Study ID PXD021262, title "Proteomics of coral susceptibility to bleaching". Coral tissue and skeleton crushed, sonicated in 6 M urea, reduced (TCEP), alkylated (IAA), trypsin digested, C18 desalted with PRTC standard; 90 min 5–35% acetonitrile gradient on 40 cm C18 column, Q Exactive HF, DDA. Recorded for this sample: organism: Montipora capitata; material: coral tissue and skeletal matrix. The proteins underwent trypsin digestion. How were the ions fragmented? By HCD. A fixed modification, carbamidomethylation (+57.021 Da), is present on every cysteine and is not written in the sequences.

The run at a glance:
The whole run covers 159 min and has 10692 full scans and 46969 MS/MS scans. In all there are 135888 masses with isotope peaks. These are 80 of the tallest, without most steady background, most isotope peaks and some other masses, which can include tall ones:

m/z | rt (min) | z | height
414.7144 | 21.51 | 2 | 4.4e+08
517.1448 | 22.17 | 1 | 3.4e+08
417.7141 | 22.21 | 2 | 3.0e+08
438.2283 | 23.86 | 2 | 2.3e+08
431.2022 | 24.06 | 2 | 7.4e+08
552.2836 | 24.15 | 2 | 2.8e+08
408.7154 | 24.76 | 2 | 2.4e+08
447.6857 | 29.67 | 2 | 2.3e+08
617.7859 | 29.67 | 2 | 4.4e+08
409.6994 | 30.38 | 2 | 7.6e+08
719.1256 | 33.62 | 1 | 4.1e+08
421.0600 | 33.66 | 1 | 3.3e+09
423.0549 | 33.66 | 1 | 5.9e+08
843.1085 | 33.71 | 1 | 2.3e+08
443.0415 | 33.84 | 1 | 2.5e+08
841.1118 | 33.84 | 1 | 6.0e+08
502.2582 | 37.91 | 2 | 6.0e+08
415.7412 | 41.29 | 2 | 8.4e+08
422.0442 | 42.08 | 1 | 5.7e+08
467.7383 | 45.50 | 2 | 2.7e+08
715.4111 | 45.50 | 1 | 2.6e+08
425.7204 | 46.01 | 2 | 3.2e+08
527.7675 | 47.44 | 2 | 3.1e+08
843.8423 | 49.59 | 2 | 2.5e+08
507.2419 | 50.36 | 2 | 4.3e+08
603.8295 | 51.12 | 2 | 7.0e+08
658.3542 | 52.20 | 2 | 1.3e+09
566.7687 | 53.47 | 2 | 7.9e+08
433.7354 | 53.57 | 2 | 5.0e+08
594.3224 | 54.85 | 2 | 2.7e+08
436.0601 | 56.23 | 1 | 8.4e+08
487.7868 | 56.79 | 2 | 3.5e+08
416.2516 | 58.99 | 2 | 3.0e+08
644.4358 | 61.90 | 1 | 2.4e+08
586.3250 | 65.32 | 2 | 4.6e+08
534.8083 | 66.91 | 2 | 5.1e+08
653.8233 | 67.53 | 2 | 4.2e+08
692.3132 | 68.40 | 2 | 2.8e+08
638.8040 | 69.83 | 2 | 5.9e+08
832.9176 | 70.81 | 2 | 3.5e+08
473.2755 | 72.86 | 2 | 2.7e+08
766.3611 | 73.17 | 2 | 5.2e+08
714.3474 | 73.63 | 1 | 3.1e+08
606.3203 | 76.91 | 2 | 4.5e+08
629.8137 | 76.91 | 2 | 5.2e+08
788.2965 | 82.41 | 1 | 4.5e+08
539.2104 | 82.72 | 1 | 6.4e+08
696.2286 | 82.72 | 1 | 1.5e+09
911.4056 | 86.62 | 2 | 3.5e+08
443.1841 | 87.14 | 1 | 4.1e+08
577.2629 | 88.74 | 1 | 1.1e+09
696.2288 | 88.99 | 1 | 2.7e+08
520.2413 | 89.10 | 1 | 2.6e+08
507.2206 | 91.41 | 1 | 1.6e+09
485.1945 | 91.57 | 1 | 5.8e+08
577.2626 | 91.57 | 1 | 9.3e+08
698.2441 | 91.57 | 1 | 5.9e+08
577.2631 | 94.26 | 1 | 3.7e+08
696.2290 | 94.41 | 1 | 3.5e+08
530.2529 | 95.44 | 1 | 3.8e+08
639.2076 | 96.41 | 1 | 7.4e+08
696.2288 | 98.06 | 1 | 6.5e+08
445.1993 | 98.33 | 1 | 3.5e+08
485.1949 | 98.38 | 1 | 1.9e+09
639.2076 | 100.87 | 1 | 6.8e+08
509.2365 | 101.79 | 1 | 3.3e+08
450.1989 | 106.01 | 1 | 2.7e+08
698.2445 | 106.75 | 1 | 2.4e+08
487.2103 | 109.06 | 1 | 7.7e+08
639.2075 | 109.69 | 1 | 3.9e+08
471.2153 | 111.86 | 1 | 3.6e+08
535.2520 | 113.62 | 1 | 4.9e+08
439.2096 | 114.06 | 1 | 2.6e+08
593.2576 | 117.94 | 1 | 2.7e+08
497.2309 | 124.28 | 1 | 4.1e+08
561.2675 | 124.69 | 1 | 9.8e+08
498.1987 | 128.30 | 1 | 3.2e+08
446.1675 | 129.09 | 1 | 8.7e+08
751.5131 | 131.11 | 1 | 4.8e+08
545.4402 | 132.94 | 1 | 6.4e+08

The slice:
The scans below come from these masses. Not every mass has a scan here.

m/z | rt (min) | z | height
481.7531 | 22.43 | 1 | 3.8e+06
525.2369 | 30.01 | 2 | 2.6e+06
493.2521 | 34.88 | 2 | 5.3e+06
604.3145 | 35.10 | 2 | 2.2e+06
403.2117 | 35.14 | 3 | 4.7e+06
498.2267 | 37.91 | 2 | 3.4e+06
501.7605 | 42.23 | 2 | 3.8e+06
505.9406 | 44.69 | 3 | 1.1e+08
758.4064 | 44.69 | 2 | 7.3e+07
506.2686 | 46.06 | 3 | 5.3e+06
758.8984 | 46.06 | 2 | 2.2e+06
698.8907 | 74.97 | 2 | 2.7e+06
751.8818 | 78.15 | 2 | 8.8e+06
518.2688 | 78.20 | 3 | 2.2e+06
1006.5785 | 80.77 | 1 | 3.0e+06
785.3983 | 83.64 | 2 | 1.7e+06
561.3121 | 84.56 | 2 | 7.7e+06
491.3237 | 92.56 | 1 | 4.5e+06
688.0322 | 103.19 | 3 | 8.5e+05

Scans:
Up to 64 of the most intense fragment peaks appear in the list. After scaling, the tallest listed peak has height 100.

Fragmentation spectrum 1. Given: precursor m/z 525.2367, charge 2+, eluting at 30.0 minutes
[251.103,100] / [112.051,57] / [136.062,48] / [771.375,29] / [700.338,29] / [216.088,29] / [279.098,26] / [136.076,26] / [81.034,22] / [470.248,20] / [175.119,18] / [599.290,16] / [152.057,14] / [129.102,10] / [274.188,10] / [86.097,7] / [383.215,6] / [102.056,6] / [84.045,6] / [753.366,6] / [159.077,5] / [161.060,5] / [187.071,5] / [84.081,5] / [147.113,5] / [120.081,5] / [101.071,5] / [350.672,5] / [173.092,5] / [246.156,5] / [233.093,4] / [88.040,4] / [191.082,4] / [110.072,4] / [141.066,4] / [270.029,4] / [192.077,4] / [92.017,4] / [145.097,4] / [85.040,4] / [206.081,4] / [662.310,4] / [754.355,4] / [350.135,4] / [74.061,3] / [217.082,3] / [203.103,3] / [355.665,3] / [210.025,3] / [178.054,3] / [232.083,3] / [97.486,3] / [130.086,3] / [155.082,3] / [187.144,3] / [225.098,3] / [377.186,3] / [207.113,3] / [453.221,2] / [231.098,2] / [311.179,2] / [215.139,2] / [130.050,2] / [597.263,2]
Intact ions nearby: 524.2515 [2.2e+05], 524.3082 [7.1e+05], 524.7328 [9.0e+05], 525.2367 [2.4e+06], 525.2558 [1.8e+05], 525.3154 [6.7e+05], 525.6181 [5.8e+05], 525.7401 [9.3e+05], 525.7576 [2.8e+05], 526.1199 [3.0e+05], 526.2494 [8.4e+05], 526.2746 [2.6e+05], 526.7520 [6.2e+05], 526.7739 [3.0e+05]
Best match: DYATESHAR, high
Annotated peaks:
[251.103,100] (a2) / [112.051,57] (unassigned) / [136.062,48] (unassigned) / [771.375,29] (y7) / [700.338,29] (y6) / [216.088,29] (unassigned) / [279.098,26] (b2) / [136.076,26] (imm. Y) / [81.034,22] (unassigned) / [470.248,20] (y4) / [175.119,18] (y1) / [599.290,16] (y5) / [152.057,14] (unassigned) / [129.102,10] (unassigned) / [274.188,10] (unassigned) / [86.097,7] (unassigned) / [383.215,6] (y3) / [102.056,6] (imm. E) / [84.045,6] (imm. E-H2O) / [753.366,6] (y7-H2O) / [159.077,5] (unassigned) / [161.060,5] (unassigned) / [187.071,5] (unassigned) / [84.081,5] (unassigned) / [147.113,5] (unassigned) / [120.081,5] (unassigned) / [101.071,5] (unassigned) / [350.672,5] (y6(2+)) / [173.092,5] (int AT) / [246.156,5] (y2) / [233.093,4] (unassigned) / [88.040,4] (a1) / [191.082,4] (unassigned) / [110.072,4] (imm. H) / [141.066,4] (unassigned) / [270.029,4] (unassigned) / [192.077,4] (unassigned) / [92.017,4] (unassigned) / [145.097,4] (int AT-CO) / [85.040,4] (unassigned) / [206.081,4] (unassigned) / [662.310,4] (unassigned) / [754.355,4] (y7-NH3) / [350.135,4] (b3) / [74.061,3] (imm. T) / [217.082,3] (int ES) / [203.103,3] (int TE-CO) / [355.665,3] (unassigned) / [210.025,3] (unassigned) / [178.054,3] (unassigned) / [232.083,3] (unassigned) / [97.486,3] (unassigned) / [130.086,3] (unassigned) / [155.082,3] (int AT-H2O) / [187.144,3] (unassigned) / [225.098,3] (int SH) / [377.186,3] (y7-H2O(2+)) / [207.113,3] (unassigned) / [453.221,2] (y4-NH3) / [231.098,2] (int TE) / [311.179,2] (unassigned) / [215.139,2] (unassigned) / [130.050,2] (unassigned) / [597.263,2] (unassigned)

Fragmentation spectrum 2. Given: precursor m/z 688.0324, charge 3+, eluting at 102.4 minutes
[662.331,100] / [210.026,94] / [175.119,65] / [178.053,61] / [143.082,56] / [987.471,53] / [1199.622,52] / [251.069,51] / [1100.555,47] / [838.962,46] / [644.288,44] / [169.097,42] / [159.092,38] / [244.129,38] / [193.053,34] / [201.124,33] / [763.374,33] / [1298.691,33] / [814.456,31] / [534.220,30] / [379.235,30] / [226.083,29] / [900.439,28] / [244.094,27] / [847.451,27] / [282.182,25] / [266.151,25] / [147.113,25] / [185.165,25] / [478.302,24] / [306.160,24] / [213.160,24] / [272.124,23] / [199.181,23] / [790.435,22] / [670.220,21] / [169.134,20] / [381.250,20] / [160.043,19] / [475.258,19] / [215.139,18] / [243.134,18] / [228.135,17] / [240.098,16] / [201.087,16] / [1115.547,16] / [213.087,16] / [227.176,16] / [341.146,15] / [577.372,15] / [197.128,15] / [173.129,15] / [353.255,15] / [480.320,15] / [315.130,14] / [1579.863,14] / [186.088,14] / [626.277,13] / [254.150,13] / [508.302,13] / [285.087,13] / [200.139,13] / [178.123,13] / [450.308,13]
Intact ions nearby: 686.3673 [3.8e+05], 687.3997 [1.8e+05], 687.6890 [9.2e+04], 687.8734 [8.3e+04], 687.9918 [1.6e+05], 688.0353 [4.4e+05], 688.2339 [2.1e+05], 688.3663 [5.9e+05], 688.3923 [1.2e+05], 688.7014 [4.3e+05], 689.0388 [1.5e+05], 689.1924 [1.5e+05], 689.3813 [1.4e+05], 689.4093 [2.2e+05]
Best match: AAENPPALVVLSHTPMSATR, high
Annotated peaks:
[662.331,100] (y6) / [210.026,94] (unassigned) / [175.119,65] (y1) / [178.053,61] (unassigned) / [143.082,56] (b2) / [987.471,53] (y9) / [1199.622,52] (y11) / [251.069,51] (unassigned) / [1100.555,47] (y10) / [838.962,46] (y16(2+)) / [644.288,44] (unassigned) / [169.097,42] (unassigned) / [159.092,38] (unassigned) / [244.129,38] (a3) / [193.053,34] (unassigned) / [201.124,33] (unassigned) / [763.374,33] (y7) / [1298.691,33] (y12) / [814.456,31] (unassigned) / [534.220,30] (unassigned) / [379.235,30] (int PPAL) / [226.083,29] (unassigned) / [900.439,28] (y8) / [244.094,27] (unassigned) / [847.451,27] (unassigned) / [282.182,25] (int PAL) / [266.151,25] (int PPA) / [147.113,25] (unassigned) / [185.165,25] (unassigned) / [478.302,24] (int PPALV) / [306.160,24] (unassigned) / [213.160,24] (unassigned) / [272.124,23] (b3) / [199.181,23] (unassigned) / [790.435,22] (y15(2+)) / [670.220,21] (unassigned) / [169.134,20] (unassigned) / [381.250,20] (int PALV) / [160.043,19] (unassigned) / [475.258,19] (unassigned) / [215.139,18] (unassigned) / [243.134,18] (unassigned) / [228.135,17] (unassigned) / [240.098,16] (unassigned) / [201.087,16] (unassigned) / [1115.547,16] (unassigned) / [213.087,16] (unassigned) / [227.176,16] (unassigned) / [341.146,15] (int ENP) / [577.372,15] (int PPALVV) / [197.128,15] (unassigned) / [173.129,15] (unassigned) / [353.255,15] (unassigned) / [480.320,15] (int PALVV) / [315.130,14] (int AEN) / [1579.863,14] (y15) / [186.088,14] (unassigned) / [626.277,13] (unassigned) / [254.150,13] (unassigned) / [508.302,13] (unassigned) / [285.087,13] (unassigned) / [200.139,13] (unassigned) / [178.123,13] (unassigned) / [450.308,13] (unassigned)

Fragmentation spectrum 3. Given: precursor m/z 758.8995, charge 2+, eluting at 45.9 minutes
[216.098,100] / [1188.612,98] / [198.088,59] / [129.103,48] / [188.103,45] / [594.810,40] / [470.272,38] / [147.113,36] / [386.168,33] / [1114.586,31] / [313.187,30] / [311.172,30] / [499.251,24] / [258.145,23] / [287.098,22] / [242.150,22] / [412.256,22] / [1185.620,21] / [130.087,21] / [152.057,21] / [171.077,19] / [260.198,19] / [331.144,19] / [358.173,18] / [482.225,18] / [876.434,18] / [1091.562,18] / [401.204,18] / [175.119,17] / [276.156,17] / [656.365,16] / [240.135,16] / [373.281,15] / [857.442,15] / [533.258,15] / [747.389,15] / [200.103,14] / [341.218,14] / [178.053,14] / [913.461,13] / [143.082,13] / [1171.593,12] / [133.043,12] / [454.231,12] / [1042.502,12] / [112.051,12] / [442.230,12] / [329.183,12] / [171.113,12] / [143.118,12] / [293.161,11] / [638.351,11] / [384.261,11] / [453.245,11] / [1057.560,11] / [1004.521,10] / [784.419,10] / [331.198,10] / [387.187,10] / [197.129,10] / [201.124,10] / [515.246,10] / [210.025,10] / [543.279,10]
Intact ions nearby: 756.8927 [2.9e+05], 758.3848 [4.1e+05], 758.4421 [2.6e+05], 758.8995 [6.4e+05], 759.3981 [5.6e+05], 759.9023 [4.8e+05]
Best match: NTLPSKETIQQ[Deamidated]EK, low; alternatively NTLPSKETIQ[Deamidated]QEK, low
Annotated peaks for the leading candidate:
[216.098,100] (b2) / [1188.612,98] (y10) / [198.088,59] (b2-H2O) / [129.103,48] (y1-H2O) / [188.103,45] (a2) / [594.810,40] (y10(2+)) / [470.272,38] (unassigned) / [147.113,36] (y1) / [386.168,33] (unassigned) / [1114.586,31] (unassigned) / [313.187,30] (int PSK) / [311.172,30] (b3-H2O) / [499.251,24] (unassigned) / [258.145,23] (y2-H2O) / [287.098,22] (unassigned) / [242.150,22] (int IQ) / [412.256,22] (unassigned) / [1185.620,21] (unassigned) / [130.087,21] (y1-NH3) / [152.057,21] (unassigned) / [171.077,19] (unassigned) / [260.198,19] (unassigned) / [331.144,19] (unassigned) / [358.173,18] (unassigned) / [482.225,18] (unassigned) / [876.434,18] (y7) / [1091.562,18] (y9) / [401.204,18] (unassigned) / [175.119,17] (unassigned) / [276.156,17] (y2) / [656.365,16] (int PSKETI) / [240.135,16] (unassigned) / [373.281,15] (unassigned) / [857.442,15] (unassigned) / [533.258,15] (y4) / [747.389,15] (y6) / [200.103,14] (unassigned) / [341.218,14] (unassigned) / [178.053,14] (unassigned) / [913.461,13] (unassigned) / [143.082,13] (unassigned) / [1171.593,12] (y10-NH3) / [133.043,12] (unassigned) / [454.231,12] (unassigned) / [1042.502,12] (unassigned) / [112.051,12] (unassigned) / [442.230,12] (int PSKE) / [329.183,12] (b3) / [171.113,12] (unassigned) / [143.118,12] (unassigned) / [293.161,11] (unassigned) / [638.351,11] (unassigned) / [384.261,11] (unassigned) / [453.245,11] (unassigned) / [1057.560,11] (unassigned) / [1004.521,10] (y8) / [784.419,10] (unassigned) / [331.198,10] (unassigned) / [387.187,10] (y3-H2O) / [197.129,10] (unassigned) / [201.124,10] (unassigned) / [515.246,10] (y4-H2O) / [210.025,10] (unassigned) / [543.279,10] (int PSKET)

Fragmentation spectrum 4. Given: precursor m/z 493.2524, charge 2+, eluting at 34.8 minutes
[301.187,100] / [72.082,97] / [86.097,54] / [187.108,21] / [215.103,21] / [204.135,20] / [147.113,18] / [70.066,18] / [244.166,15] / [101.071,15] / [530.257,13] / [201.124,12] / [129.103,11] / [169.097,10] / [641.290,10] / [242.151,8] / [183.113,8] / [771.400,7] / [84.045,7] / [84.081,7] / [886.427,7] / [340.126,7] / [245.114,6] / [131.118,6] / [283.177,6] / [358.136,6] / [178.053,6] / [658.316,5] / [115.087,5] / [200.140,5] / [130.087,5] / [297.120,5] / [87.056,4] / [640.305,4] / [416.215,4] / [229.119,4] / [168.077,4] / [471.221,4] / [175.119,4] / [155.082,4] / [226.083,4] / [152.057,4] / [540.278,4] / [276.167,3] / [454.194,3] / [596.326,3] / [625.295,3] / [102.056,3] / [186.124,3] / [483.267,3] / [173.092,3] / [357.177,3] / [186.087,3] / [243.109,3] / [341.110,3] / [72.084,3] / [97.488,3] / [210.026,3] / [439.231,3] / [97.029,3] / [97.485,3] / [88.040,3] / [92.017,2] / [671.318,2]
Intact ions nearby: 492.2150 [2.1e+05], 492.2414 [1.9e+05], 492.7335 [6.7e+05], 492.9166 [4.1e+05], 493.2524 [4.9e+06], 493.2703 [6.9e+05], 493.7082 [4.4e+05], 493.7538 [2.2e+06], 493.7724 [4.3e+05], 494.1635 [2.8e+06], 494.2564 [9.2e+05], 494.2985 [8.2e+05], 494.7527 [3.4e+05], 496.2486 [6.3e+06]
Best match: VDLQNDPGK, high
Annotated peaks:
[301.187,100] (y3) / [72.082,97] (imm. V) / [86.097,54] (imm. L/I) / [187.108,21] (a2) / [215.103,21] (b2) / [204.135,20] (y2) / [147.113,18] (y1) / [70.066,18] (imm. P) / [244.166,15] (unassigned) / [101.071,15] (imm. Q) / [530.257,13] (y5) / [201.124,12] (int DL-CO) / [129.103,11] (y1-H2O) / [169.097,10] (unassigned) / [641.290,10] (y6-NH3) / [242.151,8] (int LQ) / [183.113,8] (unassigned) / [771.400,7] (y7) / [84.045,7] (imm. Q-NH3) / [84.081,7] (imm. K-NH3) / [886.427,7] (y8) / [340.126,7] (unassigned) / [245.114,6] (unassigned) / [131.118,6] (unassigned) / [283.177,6] (y3-H2O) / [358.136,6] (int QND) / [178.053,6] (unassigned) / [658.316,5] (y6) / [115.087,5] (unassigned) / [200.140,5] (unassigned) / [130.087,5] (y1-NH3) / [297.120,5] (unassigned) / [87.056,4] (imm. N) / [640.305,4] (y6-H2O) / [416.215,4] (y4) / [229.119,4] (int DL) / [168.077,4] (unassigned) / [471.221,4] (int DLQN) / [175.119,4] (unassigned) / [155.082,4] (int PG) / [226.083,4] (unassigned) / [152.057,4] (unassigned) / [540.278,4] (unassigned) / [276.167,3] (unassigned) / [454.194,3] (unassigned) / [596.326,3] (unassigned) / [625.295,3] (unassigned) / [102.056,3] (unassigned) / [186.124,3] (y2-H2O) / [483.267,3] (unassigned) / [173.092,3] (unassigned) / [357.177,3] (int DLQ) / [186.087,3] (unassigned) / [243.109,3] (int QN) / [341.110,3] (unassigned) / [72.084,3] (unassigned) / [97.488,3] (unassigned) / [210.026,3] (unassigned) / [439.231,3] (unassigned) / [97.029,3] (unassigned) / [97.485,3] (unassigned) / [88.040,3] (imm. D) / [92.017,2] (unassigned) / [671.318,2] (unassigned)

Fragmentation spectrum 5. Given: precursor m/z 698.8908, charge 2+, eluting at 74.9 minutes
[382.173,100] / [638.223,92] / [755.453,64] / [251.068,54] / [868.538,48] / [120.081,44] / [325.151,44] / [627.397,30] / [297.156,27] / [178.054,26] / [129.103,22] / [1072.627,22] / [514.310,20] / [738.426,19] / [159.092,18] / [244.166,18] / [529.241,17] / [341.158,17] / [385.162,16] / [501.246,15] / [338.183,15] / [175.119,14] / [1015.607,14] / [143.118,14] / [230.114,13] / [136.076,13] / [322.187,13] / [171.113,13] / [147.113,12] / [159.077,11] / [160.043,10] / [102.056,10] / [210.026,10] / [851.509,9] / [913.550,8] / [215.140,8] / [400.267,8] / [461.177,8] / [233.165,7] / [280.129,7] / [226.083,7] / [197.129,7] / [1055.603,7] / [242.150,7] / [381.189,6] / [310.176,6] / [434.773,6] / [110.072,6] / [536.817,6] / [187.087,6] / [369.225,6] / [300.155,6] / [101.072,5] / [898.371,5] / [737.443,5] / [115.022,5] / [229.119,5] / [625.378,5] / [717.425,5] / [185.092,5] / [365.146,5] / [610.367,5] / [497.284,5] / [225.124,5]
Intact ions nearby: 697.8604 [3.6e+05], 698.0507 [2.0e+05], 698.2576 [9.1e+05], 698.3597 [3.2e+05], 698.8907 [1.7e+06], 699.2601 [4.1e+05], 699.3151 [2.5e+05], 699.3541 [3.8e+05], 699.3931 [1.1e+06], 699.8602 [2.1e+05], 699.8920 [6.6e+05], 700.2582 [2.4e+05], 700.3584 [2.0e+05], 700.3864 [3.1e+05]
Best match: [Gln->pyro-Glu]-QNVGFIQLNRPK, high
Annotated peaks:
[382.173,100] (b4) / [638.223,92] (unassigned) / [755.453,64] (y6) / [251.068,54] (unassigned) / [868.538,48] (y7) / [120.081,44] (imm. F) / [325.151,44] (b3) / [627.397,30] (y5) / [297.156,27] (a3) / [178.054,26] (unassigned) / [129.103,22] (y1-H2O) / [1072.627,22] (y9) / [514.310,20] (y4) / [738.426,19] (y6-NH3) / [159.092,18] (unassigned) / [244.166,18] (y2) / [529.241,17] (b5) / [341.158,17] (unassigned) / [385.162,16] (unassigned) / [501.246,15] (a5) / [338.183,15] (unassigned) / [175.119,14] (unassigned) / [1015.607,14] (y8) / [143.118,14] (unassigned) / [230.114,13] (unassigned) / [136.076,13] (unassigned) / [322.187,13] (unassigned) / [171.113,13] (unassigned) / [147.113,12] (y1) / [159.077,11] (unassigned) / [160.043,10] (unassigned) / [102.056,10] (unassigned) / [210.026,10] (unassigned) / [851.509,9] (y7-NH3) / [913.550,8] (unassigned) / [215.140,8] (unassigned) / [400.267,8] (y3) / [461.177,8] (unassigned) / [233.165,7] (unassigned) / [280.129,7] (unassigned) / [226.083,7] (b2) / [197.129,7] (unassigned) / [1055.603,7] (y9-NH3) / [242.150,7] (int IQ) / [381.189,6] (unassigned) / [310.176,6] (unassigned) / [434.773,6] (y7(2+)) / [110.072,6] (unassigned) / [536.817,6] (y9(2+)) / [187.087,6] (unassigned) / [369.225,6] (unassigned) / [300.155,6] (unassigned) / [101.072,5] (imm. Q) / [898.371,5] (unassigned) / [737.443,5] (unassigned) / [115.022,5] (unassigned) / [229.119,5] (unassigned) / [625.378,5] (unassigned) / [717.425,5] (unassigned) / [185.092,5] (unassigned) / [365.146,5] (b4-NH3) / [610.367,5] (y5-NH3) / [497.284,5] (y4-NH3) / [225.124,5] (unassigned)

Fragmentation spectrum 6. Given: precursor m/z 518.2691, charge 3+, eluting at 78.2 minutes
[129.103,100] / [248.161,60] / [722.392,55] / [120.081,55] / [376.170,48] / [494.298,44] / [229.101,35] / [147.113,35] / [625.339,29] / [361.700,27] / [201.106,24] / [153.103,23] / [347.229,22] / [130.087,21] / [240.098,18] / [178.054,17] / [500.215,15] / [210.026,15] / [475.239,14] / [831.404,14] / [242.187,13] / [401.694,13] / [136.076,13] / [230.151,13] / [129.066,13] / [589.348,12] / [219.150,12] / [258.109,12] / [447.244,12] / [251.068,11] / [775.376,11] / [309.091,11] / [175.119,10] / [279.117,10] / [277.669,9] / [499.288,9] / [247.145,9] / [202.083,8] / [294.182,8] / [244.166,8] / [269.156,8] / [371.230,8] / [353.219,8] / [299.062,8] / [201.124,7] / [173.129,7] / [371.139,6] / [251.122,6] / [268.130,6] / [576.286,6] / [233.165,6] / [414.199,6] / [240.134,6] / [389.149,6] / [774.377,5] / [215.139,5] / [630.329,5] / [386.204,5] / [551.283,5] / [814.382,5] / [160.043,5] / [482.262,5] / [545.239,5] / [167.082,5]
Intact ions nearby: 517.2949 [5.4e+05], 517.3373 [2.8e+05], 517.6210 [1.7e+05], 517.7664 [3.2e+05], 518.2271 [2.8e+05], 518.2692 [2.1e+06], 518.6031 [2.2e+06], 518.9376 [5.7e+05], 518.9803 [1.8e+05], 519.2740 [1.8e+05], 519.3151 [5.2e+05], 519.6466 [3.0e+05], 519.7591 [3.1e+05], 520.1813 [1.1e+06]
Best match: LKEQM[Oxidation]ANPMFVTK, high
Annotated peaks:
[129.103,100] (y1-H2O) / [248.161,60] (y2) / [722.392,55] (y6) / [120.081,55] (imm. F) / [376.170,48] (int PMF) / [494.298,44] (y4) / [229.101,35] (int PM) / [147.113,35] (y1) / [625.339,29] (y5) / [361.700,27] (y6(2+)) / [201.106,24] (int PM-CO) / [153.103,23] (unassigned) / [347.229,22] (y3) / [130.087,21] (y1-NH3) / [240.098,18] (int EQ-H2O) / [178.054,17] (unassigned) / [500.215,15] (unassigned) / [210.026,15] (unassigned) / [475.239,14] (int PMFV) / [831.404,14] (b7) / [242.187,13] (b2) / [401.694,13] (unassigned) / [136.076,13] (unassigned) / [230.151,13] (y2-H2O) / [129.066,13] (unassigned) / [589.348,12] (unassigned) / [219.150,12] (int FV-CO) / [258.109,12] (int EQ) / [447.244,12] (unassigned) / [251.068,11] (unassigned) / [775.376,11] (unassigned) / [309.091,11] (unassigned) / [175.119,10] (unassigned) / [279.117,10] (int MF) / [277.669,9] (unassigned) / [499.288,9] (b4) / [247.145,9] (int FV) / [202.083,8] (unassigned) / [294.182,8] (unassigned) / [244.166,8] (unassigned) / [269.156,8] (unassigned) / [371.230,8] (b3) / [353.219,8] (b3-H2O) / [299.062,8] (unassigned) / [201.124,7] (int VT) / [173.129,7] (int VT-CO) / [371.139,6] (unassigned) / [251.122,6] (int MF-CO) / [268.130,6] (unassigned) / [576.286,6] (int PMFVT) / [233.165,6] (unassigned) / [414.199,6] (unassigned) / [240.134,6] (unassigned) / [389.149,6] (unassigned) / [774.377,5] (unassigned) / [215.139,5] (unassigned) / [630.329,5] (unassigned) / [386.204,5] (int KEQ) / [551.283,5] (unassigned) / [814.382,5] (b7-NH3) / [160.043,5] (unassigned) / [482.262,5] (b4-NH3) / [545.239,5] (unassigned) / [167.082,5] (unassigned)

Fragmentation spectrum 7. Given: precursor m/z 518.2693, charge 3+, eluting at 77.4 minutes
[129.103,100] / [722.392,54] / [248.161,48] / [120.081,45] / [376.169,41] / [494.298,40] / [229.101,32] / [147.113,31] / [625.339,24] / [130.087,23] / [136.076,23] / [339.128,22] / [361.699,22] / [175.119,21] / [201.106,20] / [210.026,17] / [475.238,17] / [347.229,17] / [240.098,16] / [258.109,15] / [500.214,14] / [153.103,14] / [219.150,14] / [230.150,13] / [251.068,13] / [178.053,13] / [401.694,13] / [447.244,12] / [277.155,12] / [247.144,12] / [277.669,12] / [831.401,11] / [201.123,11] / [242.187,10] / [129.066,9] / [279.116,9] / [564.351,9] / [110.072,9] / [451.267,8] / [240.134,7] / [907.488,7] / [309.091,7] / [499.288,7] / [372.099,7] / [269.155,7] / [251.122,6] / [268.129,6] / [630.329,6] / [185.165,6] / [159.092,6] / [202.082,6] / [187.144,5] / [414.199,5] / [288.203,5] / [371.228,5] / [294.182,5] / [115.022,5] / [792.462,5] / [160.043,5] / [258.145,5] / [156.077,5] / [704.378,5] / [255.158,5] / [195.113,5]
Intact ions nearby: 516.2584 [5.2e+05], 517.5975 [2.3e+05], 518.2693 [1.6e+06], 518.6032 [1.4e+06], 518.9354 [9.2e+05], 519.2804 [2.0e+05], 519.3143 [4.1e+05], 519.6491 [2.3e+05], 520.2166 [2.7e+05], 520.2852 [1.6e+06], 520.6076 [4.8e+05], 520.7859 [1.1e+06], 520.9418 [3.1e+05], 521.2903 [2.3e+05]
The same precursor as scan 6. Recurring here: that scan's b7, y1, y2, y3, y4, y5, y6 and y6(2+).
Best match: LKEQM[Oxidation]ANPMFVTK, high
Annotated peaks:
[129.103,100] (y1-H2O) / [722.392,54] (y6) / [248.161,48] (y2) / [120.081,45] (imm. F) / [376.169,41] (int PMF) / [494.298,40] (y4) / [229.101,32] (unassigned) / [147.113,31] (y1) / [625.339,24] (y5) / [130.087,23] (y1-NH3) / [136.076,23] (unassigned) / [339.128,22] (unassigned) / [361.699,22] (y6(2+)) / [175.119,21] (unassigned) / [201.106,20] (unassigned) / [210.026,17] (unassigned) / [475.238,17] (int PMFV) / [347.229,17] (y3) / [240.098,16] (unassigned) / [258.109,15] (unassigned) / [500.214,14] (unassigned) / [153.103,14] (unassigned) / [219.150,14] (unassigned) / [230.150,13] (y2-H2O) / [251.068,13] (unassigned) / [178.053,13] (unassigned) / [401.694,13] (unassigned) / [447.244,12] (unassigned) / [277.155,12] (unassigned) / [247.144,12] (unassigned) / [277.669,12] (unassigned) / [831.401,11] (b7) / [201.123,11] (unassigned) / [242.187,10] (b2) / [129.066,9] (unassigned) / [279.116,9] (unassigned) / [564.351,9] (unassigned) / [110.072,9] (unassigned) / [451.267,8] (unassigned) / [240.134,7] (unassigned) / [907.488,7] (unassigned) / [309.091,7] (unassigned) / [499.288,7] (b4) / [372.099,7] (unassigned) / [269.155,7] (unassigned) / [251.122,6] (unassigned) / [268.129,6] (unassigned) / [630.329,6] (unassigned) / [185.165,6] (unassigned) / [159.092,6] (unassigned) / [202.082,6] (unassigned) / [187.144,5] (unassigned) / [414.199,5] (unassigned) / [288.203,5] (unassigned) / [371.228,5] (b3) / [294.182,5] (unassigned) / [115.022,5] (unassigned) / [792.462,5] (unassigned) / [160.043,5] (unassigned) / [258.145,5] (unassigned) / [156.077,5] (unassigned) / [704.378,5] (y6-H2O) / [255.158,5] (unassigned) / [195.113,5] (unassigned)

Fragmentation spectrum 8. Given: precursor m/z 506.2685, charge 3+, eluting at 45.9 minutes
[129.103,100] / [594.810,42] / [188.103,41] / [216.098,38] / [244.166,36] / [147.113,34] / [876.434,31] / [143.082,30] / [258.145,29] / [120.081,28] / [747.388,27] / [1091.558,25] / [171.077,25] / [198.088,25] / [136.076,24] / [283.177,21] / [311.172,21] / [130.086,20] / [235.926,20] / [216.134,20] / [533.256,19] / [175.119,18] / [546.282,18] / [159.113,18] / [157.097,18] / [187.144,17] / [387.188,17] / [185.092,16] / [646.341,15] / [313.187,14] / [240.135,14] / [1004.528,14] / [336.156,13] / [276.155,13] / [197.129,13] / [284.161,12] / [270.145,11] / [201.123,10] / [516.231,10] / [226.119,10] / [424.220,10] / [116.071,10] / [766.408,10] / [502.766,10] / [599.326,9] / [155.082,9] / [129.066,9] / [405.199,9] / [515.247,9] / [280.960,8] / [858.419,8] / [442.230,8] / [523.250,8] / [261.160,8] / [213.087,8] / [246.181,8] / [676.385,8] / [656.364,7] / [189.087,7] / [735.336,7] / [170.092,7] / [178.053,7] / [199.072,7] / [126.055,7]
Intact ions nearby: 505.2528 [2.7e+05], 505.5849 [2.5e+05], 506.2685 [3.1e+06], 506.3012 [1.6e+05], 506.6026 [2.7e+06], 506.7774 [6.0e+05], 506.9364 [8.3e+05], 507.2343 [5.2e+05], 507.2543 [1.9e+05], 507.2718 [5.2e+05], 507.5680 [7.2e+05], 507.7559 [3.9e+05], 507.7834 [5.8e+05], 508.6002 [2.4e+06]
Best match: NTLPSKETIQQ[Deamidated]EK, fairly high
Annotated peaks:
[129.103,100] (y1-H2O) / [594.810,42] (y10(2+)) / [188.103,41] (a2) / [216.098,38] (b2) / [244.166,36] (unassigned) / [147.113,34] (y1) / [876.434,31] (y7) / [143.082,30] (unassigned) / [258.145,29] (y2-H2O) / [120.081,28] (unassigned) / [747.388,27] (y6) / [1091.558,25] (y9) / [171.077,25] (unassigned) / [198.088,25] (b2-H2O) / [136.076,24] (unassigned) / [283.177,21] (unassigned) / [311.172,21] (b3-H2O) / [130.086,20] (y1-NH3) / [235.926,20] (unassigned) / [216.134,20] (int SK) / [533.256,19] (y4) / [175.119,18] (unassigned) / [546.282,18] (y9(2+)) / [159.113,18] (unassigned) / [157.097,18] (int PS-CO) / [187.144,17] (unassigned) / [387.188,17] (y3-H2O) / [185.092,16] (int PS) / [646.341,15] (y5) / [313.187,14] (int PSK) / [240.135,14] (unassigned) / [1004.528,14] (y8) / [336.156,13] (unassigned) / [276.155,13] (y2) / [197.129,13] (unassigned) / [284.161,12] (unassigned) / [270.145,11] (unassigned) / [201.123,10] (unassigned) / [516.231,10] (y4-NH3) / [226.119,10] (unassigned) / [424.220,10] (unassigned) / [116.071,10] (unassigned) / [766.408,10] (unassigned) / [502.766,10] (y8(2+)) / [599.326,9] (unassigned) / [155.082,9] (unassigned) / [129.066,9] (unassigned) / [405.199,9] (y3) / [515.247,9] (y4-H2O) / [280.960,8] (unassigned) / [858.419,8] (y7-H2O) / [442.230,8] (int PSKE) / [523.250,8] (unassigned) / [261.160,8] (unassigned) / [213.087,8] (unassigned) / [246.181,8] (unassigned) / [676.385,8] (unassigned) / [656.364,7] (int PSKETI) / [189.087,7] (unassigned) / [735.336,7] (unassigned) / [170.092,7] (unassigned) / [178.053,7] (unassigned) / [199.072,7] (b2-NH3) / [126.055,7] (unassigned)

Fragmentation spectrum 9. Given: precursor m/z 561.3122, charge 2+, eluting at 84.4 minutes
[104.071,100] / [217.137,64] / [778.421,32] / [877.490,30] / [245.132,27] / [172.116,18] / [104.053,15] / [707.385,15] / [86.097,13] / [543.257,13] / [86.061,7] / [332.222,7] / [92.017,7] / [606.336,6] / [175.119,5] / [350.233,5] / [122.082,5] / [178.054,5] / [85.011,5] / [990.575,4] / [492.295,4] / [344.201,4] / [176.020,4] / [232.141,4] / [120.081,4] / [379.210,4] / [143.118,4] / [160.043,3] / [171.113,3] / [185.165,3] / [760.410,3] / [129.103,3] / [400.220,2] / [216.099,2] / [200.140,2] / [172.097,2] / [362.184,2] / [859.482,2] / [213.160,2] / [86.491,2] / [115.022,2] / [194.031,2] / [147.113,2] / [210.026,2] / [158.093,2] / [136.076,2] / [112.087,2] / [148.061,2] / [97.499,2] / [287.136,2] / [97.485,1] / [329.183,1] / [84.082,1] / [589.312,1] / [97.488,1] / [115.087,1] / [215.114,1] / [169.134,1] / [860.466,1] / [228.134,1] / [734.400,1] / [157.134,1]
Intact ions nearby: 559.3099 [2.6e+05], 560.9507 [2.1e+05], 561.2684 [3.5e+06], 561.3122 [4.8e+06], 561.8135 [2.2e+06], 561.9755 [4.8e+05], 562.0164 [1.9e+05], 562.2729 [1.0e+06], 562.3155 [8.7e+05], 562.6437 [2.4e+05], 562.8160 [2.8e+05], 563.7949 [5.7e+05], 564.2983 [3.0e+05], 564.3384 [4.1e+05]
Best match: MLVATNLFGR, high
Annotated peaks:
[104.071,100] (unassigned) / [217.137,64] (a2) / [778.421,32] (y7) / [877.490,30] (y8) / [245.132,27] (b2) / [172.116,18] (unassigned) / [104.053,15] (imm. M) / [707.385,15] (y6) / [86.097,13] (imm. L/I) / [543.257,13] (unassigned) / [86.061,7] (unassigned) / [332.222,7] (unassigned) / [92.017,7] (unassigned) / [606.336,6] (y5) / [175.119,5] (y1) / [350.233,5] (unassigned) / [122.082,5] (unassigned) / [178.054,5] (unassigned) / [85.011,5] (unassigned) / [990.575,4] (y9) / [492.295,4] (y4) / [344.201,4] (b3) / [176.020,4] (unassigned) / [232.141,4] (y2) / [120.081,4] (imm. F) / [379.210,4] (y3) / [143.118,4] (int VA-CO) / [160.043,3] (unassigned) / [171.113,3] (int VA) / [185.165,3] (int LV-CO) / [760.410,3] (y7-H2O) / [129.103,3] (unassigned) / [400.220,2] (int ATNL) / [216.099,2] (int TN) / [200.140,2] (int NL-CO) / [172.097,2] (unassigned) / [362.184,2] (y3-NH3) / [859.482,2] (y8-H2O) / [213.160,2] (int LV) / [86.491,2] (unassigned) / [115.022,2] (unassigned) / [194.031,2] (unassigned) / [147.113,2] (unassigned) / [210.026,2] (unassigned) / [158.093,2] (y1-NH3) / [136.076,2] (unassigned) / [112.087,2] (imm. R-NH3) / [148.061,2] (unassigned) / [97.499,2] (unassigned) / [287.136,2] (int ATN) / [97.485,1] (unassigned) / [329.183,1] (int TNL) / [84.082,1] (unassigned) / [589.312,1] (y5-NH3) / [97.488,1] (unassigned) / [115.087,1] (unassigned) / [215.114,1] (y2-NH3) / [169.134,1] (unassigned) / [860.466,1] (y8-NH3) / [228.134,1] (int NL) / [734.400,1] (unassigned) / [157.134,1] (unassigned)

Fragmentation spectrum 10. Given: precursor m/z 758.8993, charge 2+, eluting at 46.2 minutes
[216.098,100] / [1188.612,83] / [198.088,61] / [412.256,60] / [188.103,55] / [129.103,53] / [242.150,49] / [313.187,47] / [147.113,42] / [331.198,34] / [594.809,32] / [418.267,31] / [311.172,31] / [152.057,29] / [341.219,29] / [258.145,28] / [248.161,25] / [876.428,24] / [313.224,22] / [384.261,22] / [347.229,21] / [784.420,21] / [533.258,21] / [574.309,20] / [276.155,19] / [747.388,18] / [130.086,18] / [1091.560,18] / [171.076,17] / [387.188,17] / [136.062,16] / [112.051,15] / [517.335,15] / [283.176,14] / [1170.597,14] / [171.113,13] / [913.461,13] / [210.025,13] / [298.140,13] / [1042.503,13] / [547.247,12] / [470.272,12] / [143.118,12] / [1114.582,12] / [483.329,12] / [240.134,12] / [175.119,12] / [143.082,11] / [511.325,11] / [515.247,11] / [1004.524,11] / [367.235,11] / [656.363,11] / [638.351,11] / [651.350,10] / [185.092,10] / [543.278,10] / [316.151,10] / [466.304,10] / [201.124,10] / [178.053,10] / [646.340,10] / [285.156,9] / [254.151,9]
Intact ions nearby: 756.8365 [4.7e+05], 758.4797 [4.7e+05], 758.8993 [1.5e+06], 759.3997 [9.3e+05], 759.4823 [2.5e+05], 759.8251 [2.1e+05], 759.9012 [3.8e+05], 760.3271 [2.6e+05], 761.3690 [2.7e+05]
Same neutral mass as scan 8, in a different charge state and at about the same time. The peaks in common include scan 8's y2, y4, y5, y6, y7, y8, y9 and y10(2+).
Best match: NTLPSKETIQQ[Deamidated]EK, low; alternatively NTLPSKETIQ[Deamidated]QEK, low
Annotated peaks for the leading candidate:
[216.098,100] (b2) / [1188.612,83] (y10) / [198.088,61] (b2-H2O) / [412.256,60] (unassigned) / [188.103,55] (a2) / [129.103,53] (y1-H2O) / [242.150,49] (int IQ) / [313.187,47] (int PSK) / [147.113,42] (y1) / [331.198,34] (unassigned) / [594.809,32] (y10(2+)) / [418.267,31] (unassigned) / [311.172,31] (b3-H2O) / [152.057,29] (unassigned) / [341.219,29] (unassigned) / [258.145,28] (y2-H2O) / [248.161,25] (unassigned) / [876.428,24] (y7) / [313.224,22] (unassigned) / [384.261,22] (unassigned) / [347.229,21] (unassigned) / [784.420,21] (unassigned) / [533.258,21] (y4) / [574.309,20] (unassigned) / [276.155,19] (y2) / [747.388,18] (y6) / [130.086,18] (y1-NH3) / [1091.560,18] (y9) / [171.076,17] (unassigned) / [387.188,17] (y3-H2O) / [136.062,16] (unassigned) / [112.051,15] (unassigned) / [517.335,15] (unassigned) / [283.176,14] (unassigned) / [1170.597,14] (y10-H2O) / [171.113,13] (unassigned) / [913.461,13] (unassigned) / [210.025,13] (unassigned) / [298.140,13] (unassigned) / [1042.503,13] (unassigned) / [547.247,12] (unassigned) / [470.272,12] (unassigned) / [143.118,12] (unassigned) / [1114.582,12] (unassigned) / [483.329,12] (unassigned) / [240.134,12] (unassigned) / [175.119,12] (unassigned) / [143.082,11] (unassigned) / [511.325,11] (unassigned) / [515.247,11] (y4-H2O) / [1004.524,11] (y8) / [367.235,11] (unassigned) / [656.363,11] (int PSKETI) / [638.351,11] (unassigned) / [651.350,10] (y11(2+)) / [185.092,10] (int PS) / [543.278,10] (int PSKET) / [316.151,10] (unassigned) / [466.304,10] (unassigned) / [201.124,10] (unassigned) / [178.053,10] (unassigned) / [646.340,10] (y5) / [285.156,9] (unassigned) / [254.151,9] (unassigned)

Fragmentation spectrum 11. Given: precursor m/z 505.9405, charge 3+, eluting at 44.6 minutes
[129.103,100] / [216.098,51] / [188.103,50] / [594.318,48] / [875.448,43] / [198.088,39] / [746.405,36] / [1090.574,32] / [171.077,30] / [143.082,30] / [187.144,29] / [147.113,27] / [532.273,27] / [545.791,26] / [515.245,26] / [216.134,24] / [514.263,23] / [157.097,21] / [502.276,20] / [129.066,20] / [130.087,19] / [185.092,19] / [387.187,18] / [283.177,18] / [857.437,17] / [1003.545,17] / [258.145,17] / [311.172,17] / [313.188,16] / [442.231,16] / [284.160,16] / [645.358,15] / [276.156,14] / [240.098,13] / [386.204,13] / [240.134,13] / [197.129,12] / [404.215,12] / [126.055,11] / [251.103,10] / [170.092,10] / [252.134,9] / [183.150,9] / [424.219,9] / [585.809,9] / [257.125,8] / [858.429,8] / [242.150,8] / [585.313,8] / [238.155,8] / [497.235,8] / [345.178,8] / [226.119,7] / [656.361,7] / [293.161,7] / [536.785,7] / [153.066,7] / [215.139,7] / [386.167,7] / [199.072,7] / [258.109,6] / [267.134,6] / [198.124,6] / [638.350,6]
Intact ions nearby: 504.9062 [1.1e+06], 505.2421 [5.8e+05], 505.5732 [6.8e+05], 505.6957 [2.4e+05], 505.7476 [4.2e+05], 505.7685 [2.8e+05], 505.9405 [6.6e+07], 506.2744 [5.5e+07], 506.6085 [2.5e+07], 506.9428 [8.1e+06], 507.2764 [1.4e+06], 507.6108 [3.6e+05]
Against scan 8, the neutral mass is about 0.98 Da lighter. Shared peaks include scan 8's b2, y1 and y2. Shifted by that mass: scan 8's y3 to 404.215, y4 to 532.273, y5 to 645.358, y6 to 746.405, y7 to 875.448.
Best match: NTLPSKETIQQEK, high
Annotated peaks:
[129.103,100] (y1-H2O) / [216.098,51] (b2) / [188.103,50] (a2) / [594.318,48] (y10(2+)) / [875.448,43] (y7) / [198.088,39] (b2-H2O) / [746.405,36] (y6) / [1090.574,32] (y9) / [171.077,30] (unassigned) / [143.082,30] (unassigned) / [187.144,29] (int TL-CO) / [147.113,27] (y1) / [532.273,27] (y4) / [545.791,26] (y9(2+)) / [515.245,26] (y4-NH3) / [216.134,24] (int SK) / [514.263,23] (y4-H2O) / [157.097,21] (int PS-CO) / [502.276,20] (y8(2+)) / [129.066,20] (unassigned) / [130.087,19] (y1-NH3) / [185.092,19] (int PS) / [387.187,18] (y3-NH3) / [283.177,18] (unassigned) / [857.437,17] (y7-H2O) / [1003.545,17] (y8) / [258.145,17] (y2-H2O) / [311.172,17] (b3-H2O) / [313.188,16] (int PSK) / [442.231,16] (int PSKE) / [284.160,16] (unassigned) / [645.358,15] (y5) / [276.156,14] (y2) / [240.098,13] (int QE-H2O) / [386.204,13] (y3-H2O) / [240.134,13] (unassigned) / [197.129,12] (int TL-H2O) / [404.215,12] (y3) / [126.055,11] (unassigned) / [251.103,10] (unassigned) / [170.092,10] (unassigned) / [252.134,9] (unassigned) / [183.150,9] (unassigned) / [424.219,9] (unassigned) / [585.809,9] (y10-NH3(2+)) / [257.125,8] (int QQ) / [858.429,8] (y7-NH3) / [242.150,8] (int IQ) / [585.313,8] (y10-H2O(2+)) / [238.155,8] (unassigned) / [497.235,8] (unassigned) / [345.178,8] (int SKE) / [226.119,7] (unassigned) / [656.361,7] (int PSKETI) / [293.161,7] (unassigned) / [536.785,7] (y9-H2O(2+)) / [153.066,7] (unassigned) / [215.139,7] (int TL) / [386.167,7] (int QQE) / [199.072,7] (b2-NH3) / [258.109,6] (int QE) / [267.134,6] (unassigned) / [198.124,6] (int SK-H2O) / [638.350,6] (unassigned)

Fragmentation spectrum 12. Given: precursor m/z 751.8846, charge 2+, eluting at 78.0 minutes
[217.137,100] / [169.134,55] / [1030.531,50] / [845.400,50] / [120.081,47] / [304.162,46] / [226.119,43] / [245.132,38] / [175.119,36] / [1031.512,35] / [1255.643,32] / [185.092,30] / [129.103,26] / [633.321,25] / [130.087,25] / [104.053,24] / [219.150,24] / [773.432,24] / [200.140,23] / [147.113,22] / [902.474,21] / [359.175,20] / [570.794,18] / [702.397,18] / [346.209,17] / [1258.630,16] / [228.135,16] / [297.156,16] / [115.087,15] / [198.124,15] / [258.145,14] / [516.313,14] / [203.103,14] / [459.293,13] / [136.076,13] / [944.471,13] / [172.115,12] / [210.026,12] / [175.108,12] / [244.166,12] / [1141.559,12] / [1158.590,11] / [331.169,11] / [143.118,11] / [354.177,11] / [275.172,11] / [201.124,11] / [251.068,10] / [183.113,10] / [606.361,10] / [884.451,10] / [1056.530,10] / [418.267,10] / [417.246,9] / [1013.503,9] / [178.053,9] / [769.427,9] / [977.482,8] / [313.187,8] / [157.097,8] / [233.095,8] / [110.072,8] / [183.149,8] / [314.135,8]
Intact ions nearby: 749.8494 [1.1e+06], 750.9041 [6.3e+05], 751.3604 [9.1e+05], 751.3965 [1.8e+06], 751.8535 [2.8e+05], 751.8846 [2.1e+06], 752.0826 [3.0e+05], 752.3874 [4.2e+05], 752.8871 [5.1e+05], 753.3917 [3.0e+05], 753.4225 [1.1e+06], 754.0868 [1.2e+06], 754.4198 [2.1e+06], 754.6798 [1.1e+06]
Best match: IMTTTADYFLAQK, high
Annotated peaks:
[217.137,100] (a2) / [169.134,55] (unassigned) / [1030.531,50] (unassigned) / [845.400,50] (unassigned) / [120.081,47] (imm. F) / [304.162,46] (unassigned) / [226.119,43] (unassigned) / [245.132,38] (b2) / [175.119,36] (unassigned) / [1031.512,35] (unassigned) / [1255.643,32] (unassigned) / [185.092,30] (unassigned) / [129.103,26] (y1-H2O) / [633.321,25] (unassigned) / [130.087,25] (y1-NH3) / [104.053,24] (imm. M) / [219.150,24] (unassigned) / [773.432,24] (unassigned) / [200.140,23] (unassigned) / [147.113,22] (y1) / [902.474,21] (unassigned) / [359.175,20] (unassigned) / [570.794,18] (unassigned) / [702.397,18] (unassigned) / [346.209,17] (y3) / [1258.630,16] (y11) / [228.135,16] (unassigned) / [297.156,16] (unassigned) / [115.087,15] (unassigned) / [198.124,15] (unassigned) / [258.145,14] (y2-NH3) / [516.313,14] (unassigned) / [203.103,14] (unassigned) / [459.293,13] (y4) / [136.076,13] (imm. Y) / [944.471,13] (unassigned) / [172.115,12] (unassigned) / [210.026,12] (unassigned) / [175.108,12] (unassigned) / [244.166,12] (unassigned) / [1141.559,12] (unassigned) / [1158.590,11] (unassigned) / [331.169,11] (unassigned) / [143.118,11] (unassigned) / [354.177,11] (unassigned) / [275.172,11] (y2) / [201.124,11] (unassigned) / [251.068,10] (unassigned) / [183.113,10] (unassigned) / [606.361,10] (y5) / [884.451,10] (y7) / [1056.530,10] (y9) / [418.267,10] (unassigned) / [417.246,9] (unassigned) / [1013.503,9] (unassigned) / [178.053,9] (unassigned) / [769.427,9] (y6) / [977.482,8] (unassigned) / [313.187,8] (int LAQ) / [157.097,8] (unassigned) / [233.095,8] (unassigned) / [110.072,8] (unassigned) / [183.149,8] (unassigned) / [314.135,8] (unassigned)
Apparently also in the isolation window: FVPQQEAWVIER, 2+, precursor 751.40. Ions: y1 175.119, y2 304.162, y3 417.246, y4 516.313, y5 702.397, y6 773.432, y7 902.474, y8 1030.531, y9 1158.590, y10 1255.643

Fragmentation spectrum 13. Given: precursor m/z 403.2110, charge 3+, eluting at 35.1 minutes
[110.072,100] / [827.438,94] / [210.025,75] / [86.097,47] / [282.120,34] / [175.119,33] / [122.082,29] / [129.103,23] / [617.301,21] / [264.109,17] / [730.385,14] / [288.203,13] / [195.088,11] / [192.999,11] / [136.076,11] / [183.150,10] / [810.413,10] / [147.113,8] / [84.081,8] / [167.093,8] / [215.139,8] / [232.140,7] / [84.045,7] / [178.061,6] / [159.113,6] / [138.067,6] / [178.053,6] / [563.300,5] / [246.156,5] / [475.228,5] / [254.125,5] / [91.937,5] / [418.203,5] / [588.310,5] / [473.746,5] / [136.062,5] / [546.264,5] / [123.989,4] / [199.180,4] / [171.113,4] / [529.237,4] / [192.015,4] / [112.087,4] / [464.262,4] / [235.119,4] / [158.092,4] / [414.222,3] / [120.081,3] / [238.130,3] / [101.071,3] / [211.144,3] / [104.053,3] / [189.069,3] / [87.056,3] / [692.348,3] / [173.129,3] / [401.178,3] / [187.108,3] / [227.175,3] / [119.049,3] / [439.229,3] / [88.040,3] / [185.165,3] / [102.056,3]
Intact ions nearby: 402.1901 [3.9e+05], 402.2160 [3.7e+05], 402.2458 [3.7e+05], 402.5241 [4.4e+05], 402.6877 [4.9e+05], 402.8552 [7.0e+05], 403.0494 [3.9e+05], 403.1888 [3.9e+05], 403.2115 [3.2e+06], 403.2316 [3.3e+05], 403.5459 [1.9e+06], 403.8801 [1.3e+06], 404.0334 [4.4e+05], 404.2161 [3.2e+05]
Best match: VSGHPLAQNER, high
Annotated peaks:
[110.072,100] (imm. H) / [827.438,94] (y7) / [210.025,75] (unassigned) / [86.097,47] (imm. L/I) / [282.120,34] (int SGH) / [175.119,33] (y1) / [122.082,29] (unassigned) / [129.103,23] (unassigned) / [617.301,21] (y5) / [264.109,17] (int SGH-H2O) / [730.385,14] (y6) / [288.203,13] (unassigned) / [195.088,11] (int GH) / [192.999,11] (unassigned) / [136.076,11] (unassigned) / [183.150,10] (int PL-CO) / [810.413,10] (y7-NH3) / [147.113,8] (unassigned) / [84.081,8] (unassigned) / [167.093,8] (int GH-CO) / [215.139,8] (unassigned) / [232.140,7] (unassigned) / [84.045,7] (imm. E-H2O) / [178.061,6] (unassigned) / [159.113,6] (a2) / [138.067,6] (unassigned) / [178.053,6] (unassigned) / [563.300,5] (unassigned) / [246.156,5] (unassigned) / [475.228,5] (unassigned) / [254.125,5] (unassigned) / [91.937,5] (unassigned) / [418.203,5] (y3) / [588.310,5] (unassigned) / [473.746,5] (y8-H2O(2+)) / [136.062,5] (unassigned) / [546.264,5] (y4) / [123.989,4] (unassigned) / [199.180,4] (unassigned) / [171.113,4] (unassigned) / [529.237,4] (y4-NH3) / [192.015,4] (unassigned) / [112.087,4] (imm. R-NH3) / [464.262,4] (unassigned) / [235.119,4] (int HP) / [158.092,4] (y1-NH3) / [414.222,3] (y7(2+)) / [120.081,3] (unassigned) / [238.130,3] (unassigned) / [101.071,3] (imm. Q) / [211.144,3] (int PL) / [104.053,3] (unassigned) / [189.069,3] (unassigned) / [87.056,3] (imm. N) / [692.348,3] (unassigned) / [173.129,3] (unassigned) / [401.178,3] (y3-NH3) / [187.108,3] (b2) / [227.175,3] (unassigned) / [119.049,3] (unassigned) / [439.229,3] (unassigned) / [88.040,3] (unassigned) / [185.165,3] (unassigned) / [102.056,3] (imm. E)

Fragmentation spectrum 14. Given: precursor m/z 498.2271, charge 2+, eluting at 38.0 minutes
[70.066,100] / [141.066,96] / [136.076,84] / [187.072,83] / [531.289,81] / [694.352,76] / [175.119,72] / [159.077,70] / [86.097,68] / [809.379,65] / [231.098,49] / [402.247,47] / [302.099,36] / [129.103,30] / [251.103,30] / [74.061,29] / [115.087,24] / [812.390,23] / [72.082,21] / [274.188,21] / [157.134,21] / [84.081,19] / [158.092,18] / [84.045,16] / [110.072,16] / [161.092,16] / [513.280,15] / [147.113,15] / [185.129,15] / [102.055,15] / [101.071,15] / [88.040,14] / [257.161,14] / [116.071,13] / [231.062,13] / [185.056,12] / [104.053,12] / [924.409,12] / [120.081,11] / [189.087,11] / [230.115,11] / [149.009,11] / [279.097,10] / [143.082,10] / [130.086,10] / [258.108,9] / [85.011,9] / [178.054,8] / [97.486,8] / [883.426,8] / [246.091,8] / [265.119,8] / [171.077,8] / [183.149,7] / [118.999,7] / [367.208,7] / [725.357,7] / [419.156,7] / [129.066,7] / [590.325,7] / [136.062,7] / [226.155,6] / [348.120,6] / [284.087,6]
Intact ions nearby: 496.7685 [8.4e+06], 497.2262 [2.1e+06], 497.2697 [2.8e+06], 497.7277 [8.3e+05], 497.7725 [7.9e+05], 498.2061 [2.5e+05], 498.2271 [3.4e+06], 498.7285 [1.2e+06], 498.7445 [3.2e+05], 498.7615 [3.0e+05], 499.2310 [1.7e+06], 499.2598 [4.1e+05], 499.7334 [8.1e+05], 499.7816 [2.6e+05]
Best match: ADDYEQVR, high
Annotated peaks:
[70.066,100] (unassigned) / [141.066,96] (unassigned) / [136.076,84] (imm. Y) / [187.072,83] (b2) / [531.289,81] (y4) / [694.352,76] (y5) / [175.119,72] (y1) / [159.077,70] (a2) / [86.097,68] (unassigned) / [809.379,65] (y6) / [231.098,49] (unassigned) / [402.247,47] (y3) / [302.099,36] (b3) / [129.103,30] (unassigned) / [251.103,30] (int DY-CO) / [74.061,29] (unassigned) / [115.087,24] (unassigned) / [812.390,23] (unassigned) / [72.082,21] (imm. V) / [274.188,21] (y2) / [157.134,21] (unassigned) / [84.081,19] (unassigned) / [158.092,18] (y1-NH3) / [84.045,16] (imm. E-H2O) / [110.072,16] (unassigned) / [161.092,16] (unassigned) / [513.280,15] (y4-H2O) / [147.113,15] (unassigned) / [185.129,15] (unassigned) / [102.055,15] (imm. E) / [101.071,15] (imm. Q) / [88.040,14] (imm. D) / [257.161,14] (y2-NH3) / [116.071,13] (unassigned) / [231.062,13] (int DD) / [185.056,12] (unassigned) / [104.053,12] (unassigned) / [924.409,12] (y7) / [120.081,11] (unassigned) / [189.087,11] (unassigned) / [230.115,11] (int EQ-CO) / [149.009,11] (unassigned) / [279.097,10] (int DY) / [143.082,10] (unassigned) / [130.086,10] (unassigned) / [258.108,9] (int EQ) / [85.011,9] (unassigned) / [178.054,8] (unassigned) / [97.486,8] (unassigned) / [883.426,8] (unassigned) / [246.091,8] (unassigned) / [265.119,8] (unassigned) / [171.077,8] (unassigned) / [183.149,7] (unassigned) / [118.999,7] (unassigned) / [367.208,7] (unassigned) / [725.357,7] (unassigned) / [419.156,7] (unassigned) / [129.066,7] (unassigned) / [590.325,7] (unassigned) / [136.062,7] (unassigned) / [226.155,6] (unassigned) / [348.120,6] (unassigned) / [284.087,6] (b3-H2O)

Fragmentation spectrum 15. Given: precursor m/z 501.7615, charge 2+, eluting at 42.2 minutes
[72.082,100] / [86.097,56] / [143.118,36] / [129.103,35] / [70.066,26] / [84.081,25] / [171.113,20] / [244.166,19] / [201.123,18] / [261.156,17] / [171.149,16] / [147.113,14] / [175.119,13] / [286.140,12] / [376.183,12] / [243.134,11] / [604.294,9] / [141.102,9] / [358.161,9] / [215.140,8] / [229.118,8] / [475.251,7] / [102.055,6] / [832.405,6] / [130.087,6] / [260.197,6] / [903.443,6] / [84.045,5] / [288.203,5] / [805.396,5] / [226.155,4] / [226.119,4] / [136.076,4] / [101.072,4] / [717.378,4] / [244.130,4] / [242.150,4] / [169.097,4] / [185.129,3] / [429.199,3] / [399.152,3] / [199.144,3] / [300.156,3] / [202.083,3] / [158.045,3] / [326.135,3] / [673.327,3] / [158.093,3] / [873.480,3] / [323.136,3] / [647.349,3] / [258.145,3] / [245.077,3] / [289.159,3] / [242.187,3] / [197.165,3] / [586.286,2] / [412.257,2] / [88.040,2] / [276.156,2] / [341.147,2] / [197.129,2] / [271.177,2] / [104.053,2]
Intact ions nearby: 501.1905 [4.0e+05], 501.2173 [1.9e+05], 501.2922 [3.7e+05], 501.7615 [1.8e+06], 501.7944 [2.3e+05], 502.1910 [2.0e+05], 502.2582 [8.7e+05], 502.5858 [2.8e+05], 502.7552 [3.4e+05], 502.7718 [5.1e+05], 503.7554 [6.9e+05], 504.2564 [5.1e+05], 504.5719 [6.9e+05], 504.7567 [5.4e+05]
Best match: VADIEVDNK, high
Annotated peaks:
[72.082,100] (imm. V) / [86.097,56] (imm. L/I) / [143.118,36] (a2) / [129.103,35] (y1-H2O) / [70.066,26] (unassigned) / [84.081,25] (imm. K-NH3) / [171.113,20] (b2) / [244.166,19] (unassigned) / [201.123,18] (int DI-CO) / [261.156,17] (y2) / [171.149,16] (unassigned) / [147.113,14] (y1) / [175.119,13] (unassigned) / [286.140,12] (b3) / [376.183,12] (y3) / [243.134,11] (int IE) / [604.294,9] (y5) / [141.102,9] (unassigned) / [358.161,9] (int DIE) / [215.140,8] (int IE-CO) / [229.118,8] (int DI) / [475.251,7] (y4) / [102.055,6] (imm. E) / [832.405,6] (y7) / [130.087,6] (y1-NH3) / [260.197,6] (unassigned) / [903.443,6] (y8) / [84.045,5] (imm. E-H2O) / [288.203,5] (unassigned) / [805.396,5] (unassigned) / [226.155,4] (unassigned) / [226.119,4] (unassigned) / [136.076,4] (unassigned) / [101.072,4] (unassigned) / [717.378,4] (y6) / [244.130,4] (y2-NH3) / [242.150,4] (unassigned) / [169.097,4] (unassigned) / [185.129,3] (unassigned) / [429.199,3] (int ADIE) / [399.152,3] (unassigned) / [199.144,3] (unassigned) / [300.156,3] (int ADI) / [202.083,3] (unassigned) / [158.045,3] (unassigned) / [326.135,3] (unassigned) / [673.327,3] (unassigned) / [158.093,3] (unassigned) / [873.480,3] (unassigned) / [323.136,3] (unassigned) / [647.349,3] (unassigned) / [258.145,3] (a3) / [245.077,3] (unassigned) / [289.159,3] (unassigned) / [242.187,3] (unassigned) / [197.165,3] (unassigned) / [586.286,2] (y5-H2O) / [412.257,2] (unassigned) / [88.040,2] (imm. D) / [276.156,2] (unassigned) / [341.147,2] (unassigned) / [197.129,2] (unassigned) / [271.177,2] (unassigned) / [104.053,2] (unassigned)

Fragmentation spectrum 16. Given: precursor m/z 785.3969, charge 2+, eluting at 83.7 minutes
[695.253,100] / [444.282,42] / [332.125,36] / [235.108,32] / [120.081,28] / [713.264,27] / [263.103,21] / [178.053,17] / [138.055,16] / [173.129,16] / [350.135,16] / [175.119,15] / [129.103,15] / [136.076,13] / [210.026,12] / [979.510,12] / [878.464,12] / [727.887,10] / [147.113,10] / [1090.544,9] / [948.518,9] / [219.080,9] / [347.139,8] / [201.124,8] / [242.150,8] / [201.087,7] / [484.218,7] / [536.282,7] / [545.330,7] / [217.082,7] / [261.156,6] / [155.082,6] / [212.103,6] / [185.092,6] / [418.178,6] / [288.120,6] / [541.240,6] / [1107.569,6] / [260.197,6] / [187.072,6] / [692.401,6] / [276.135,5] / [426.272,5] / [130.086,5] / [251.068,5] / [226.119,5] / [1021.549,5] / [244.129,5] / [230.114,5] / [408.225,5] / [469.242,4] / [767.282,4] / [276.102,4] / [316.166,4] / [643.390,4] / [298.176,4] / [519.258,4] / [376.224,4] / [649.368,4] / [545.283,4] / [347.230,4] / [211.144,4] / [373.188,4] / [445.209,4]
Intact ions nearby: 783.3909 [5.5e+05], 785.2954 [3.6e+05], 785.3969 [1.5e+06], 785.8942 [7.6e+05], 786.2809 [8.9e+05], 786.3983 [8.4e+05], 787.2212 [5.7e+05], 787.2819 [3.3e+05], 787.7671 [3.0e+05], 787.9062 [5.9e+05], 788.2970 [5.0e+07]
Best match: DFSIQTGEFTPSLK, high
Annotated peaks:
[695.253,100] (unassigned) / [444.282,42] (y4) / [332.125,36] (b3-H2O) / [235.108,32] (a2) / [120.081,28] (imm. F) / [713.264,27] (unassigned) / [263.103,21] (b2) / [178.053,17] (unassigned) / [138.055,16] (unassigned) / [173.129,16] (unassigned) / [350.135,16] (b3) / [175.119,15] (unassigned) / [129.103,15] (y1-H2O) / [136.076,13] (unassigned) / [210.026,12] (unassigned) / [979.510,12] (y9) / [878.464,12] (y8) / [727.887,10] (y13(2+)) / [147.113,10] (y1) / [1090.544,9] (y10-NH3) / [948.518,9] (unassigned) / [219.080,9] (unassigned) / [347.139,8] (unassigned) / [201.124,8] (unassigned) / [242.150,8] (unassigned) / [201.087,7] (unassigned) / [484.218,7] (unassigned) / [536.282,7] (unassigned) / [545.330,7] (y5) / [217.082,7] (unassigned) / [261.156,6] (unassigned) / [155.082,6] (unassigned) / [212.103,6] (unassigned) / [185.092,6] (unassigned) / [418.178,6] (unassigned) / [288.120,6] (int TGE) / [541.240,6] (unassigned) / [1107.569,6] (y10) / [260.197,6] (y2) / [187.072,6] (unassigned) / [692.401,6] (y6) / [276.135,5] (unassigned) / [426.272,5] (y4-H2O) / [130.086,5] (y1-NH3) / [251.068,5] (unassigned) / [226.119,5] (unassigned) / [1021.549,5] (unassigned) / [244.129,5] (unassigned) / [230.114,5] (unassigned) / [408.225,5] (unassigned) / [469.242,4] (unassigned) / [767.282,4] (unassigned) / [276.102,4] (unassigned) / [316.166,4] (unassigned) / [643.390,4] (unassigned) / [298.176,4] (int PSL) / [519.258,4] (unassigned) / [376.224,4] (unassigned) / [649.368,4] (unassigned) / [545.283,4] (y10-H2O(2+)) / [347.230,4] (y3) / [211.144,4] (unassigned) / [373.188,4] (unassigned) / [445.209,4] (b4-H2O)

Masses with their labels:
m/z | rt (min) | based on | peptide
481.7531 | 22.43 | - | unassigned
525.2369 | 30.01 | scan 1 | DYATESHAR
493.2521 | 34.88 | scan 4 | VDLQNDPGK
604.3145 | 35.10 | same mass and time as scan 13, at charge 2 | VSGHPLAQNER
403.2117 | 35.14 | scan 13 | VSGHPLAQNER
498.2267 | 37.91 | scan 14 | ADDYEQVR
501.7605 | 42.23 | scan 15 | VADIEVDNK
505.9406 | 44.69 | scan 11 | NTLPSKETIQQEK
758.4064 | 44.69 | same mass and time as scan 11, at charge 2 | NTLPSKETIQQEK
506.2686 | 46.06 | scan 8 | NTLPSKETIQQ[Deamidated]EK
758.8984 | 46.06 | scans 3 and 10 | NTLPSKETIQQ[Deamidated]EK (site uncertain)
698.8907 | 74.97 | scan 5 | [Gln->pyro-Glu]-QNVGFIQLNRPK
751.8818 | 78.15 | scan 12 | IMTTTADYFLAQK
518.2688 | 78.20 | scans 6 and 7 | LKEQM[Oxidation]ANPMFVTK
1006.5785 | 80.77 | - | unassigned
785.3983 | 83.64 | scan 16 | DFSIQTGEFTPSLK
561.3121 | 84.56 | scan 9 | MLVATNLFGR
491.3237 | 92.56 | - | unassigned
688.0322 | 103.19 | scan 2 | AAENPPALVVLSHTPMSATR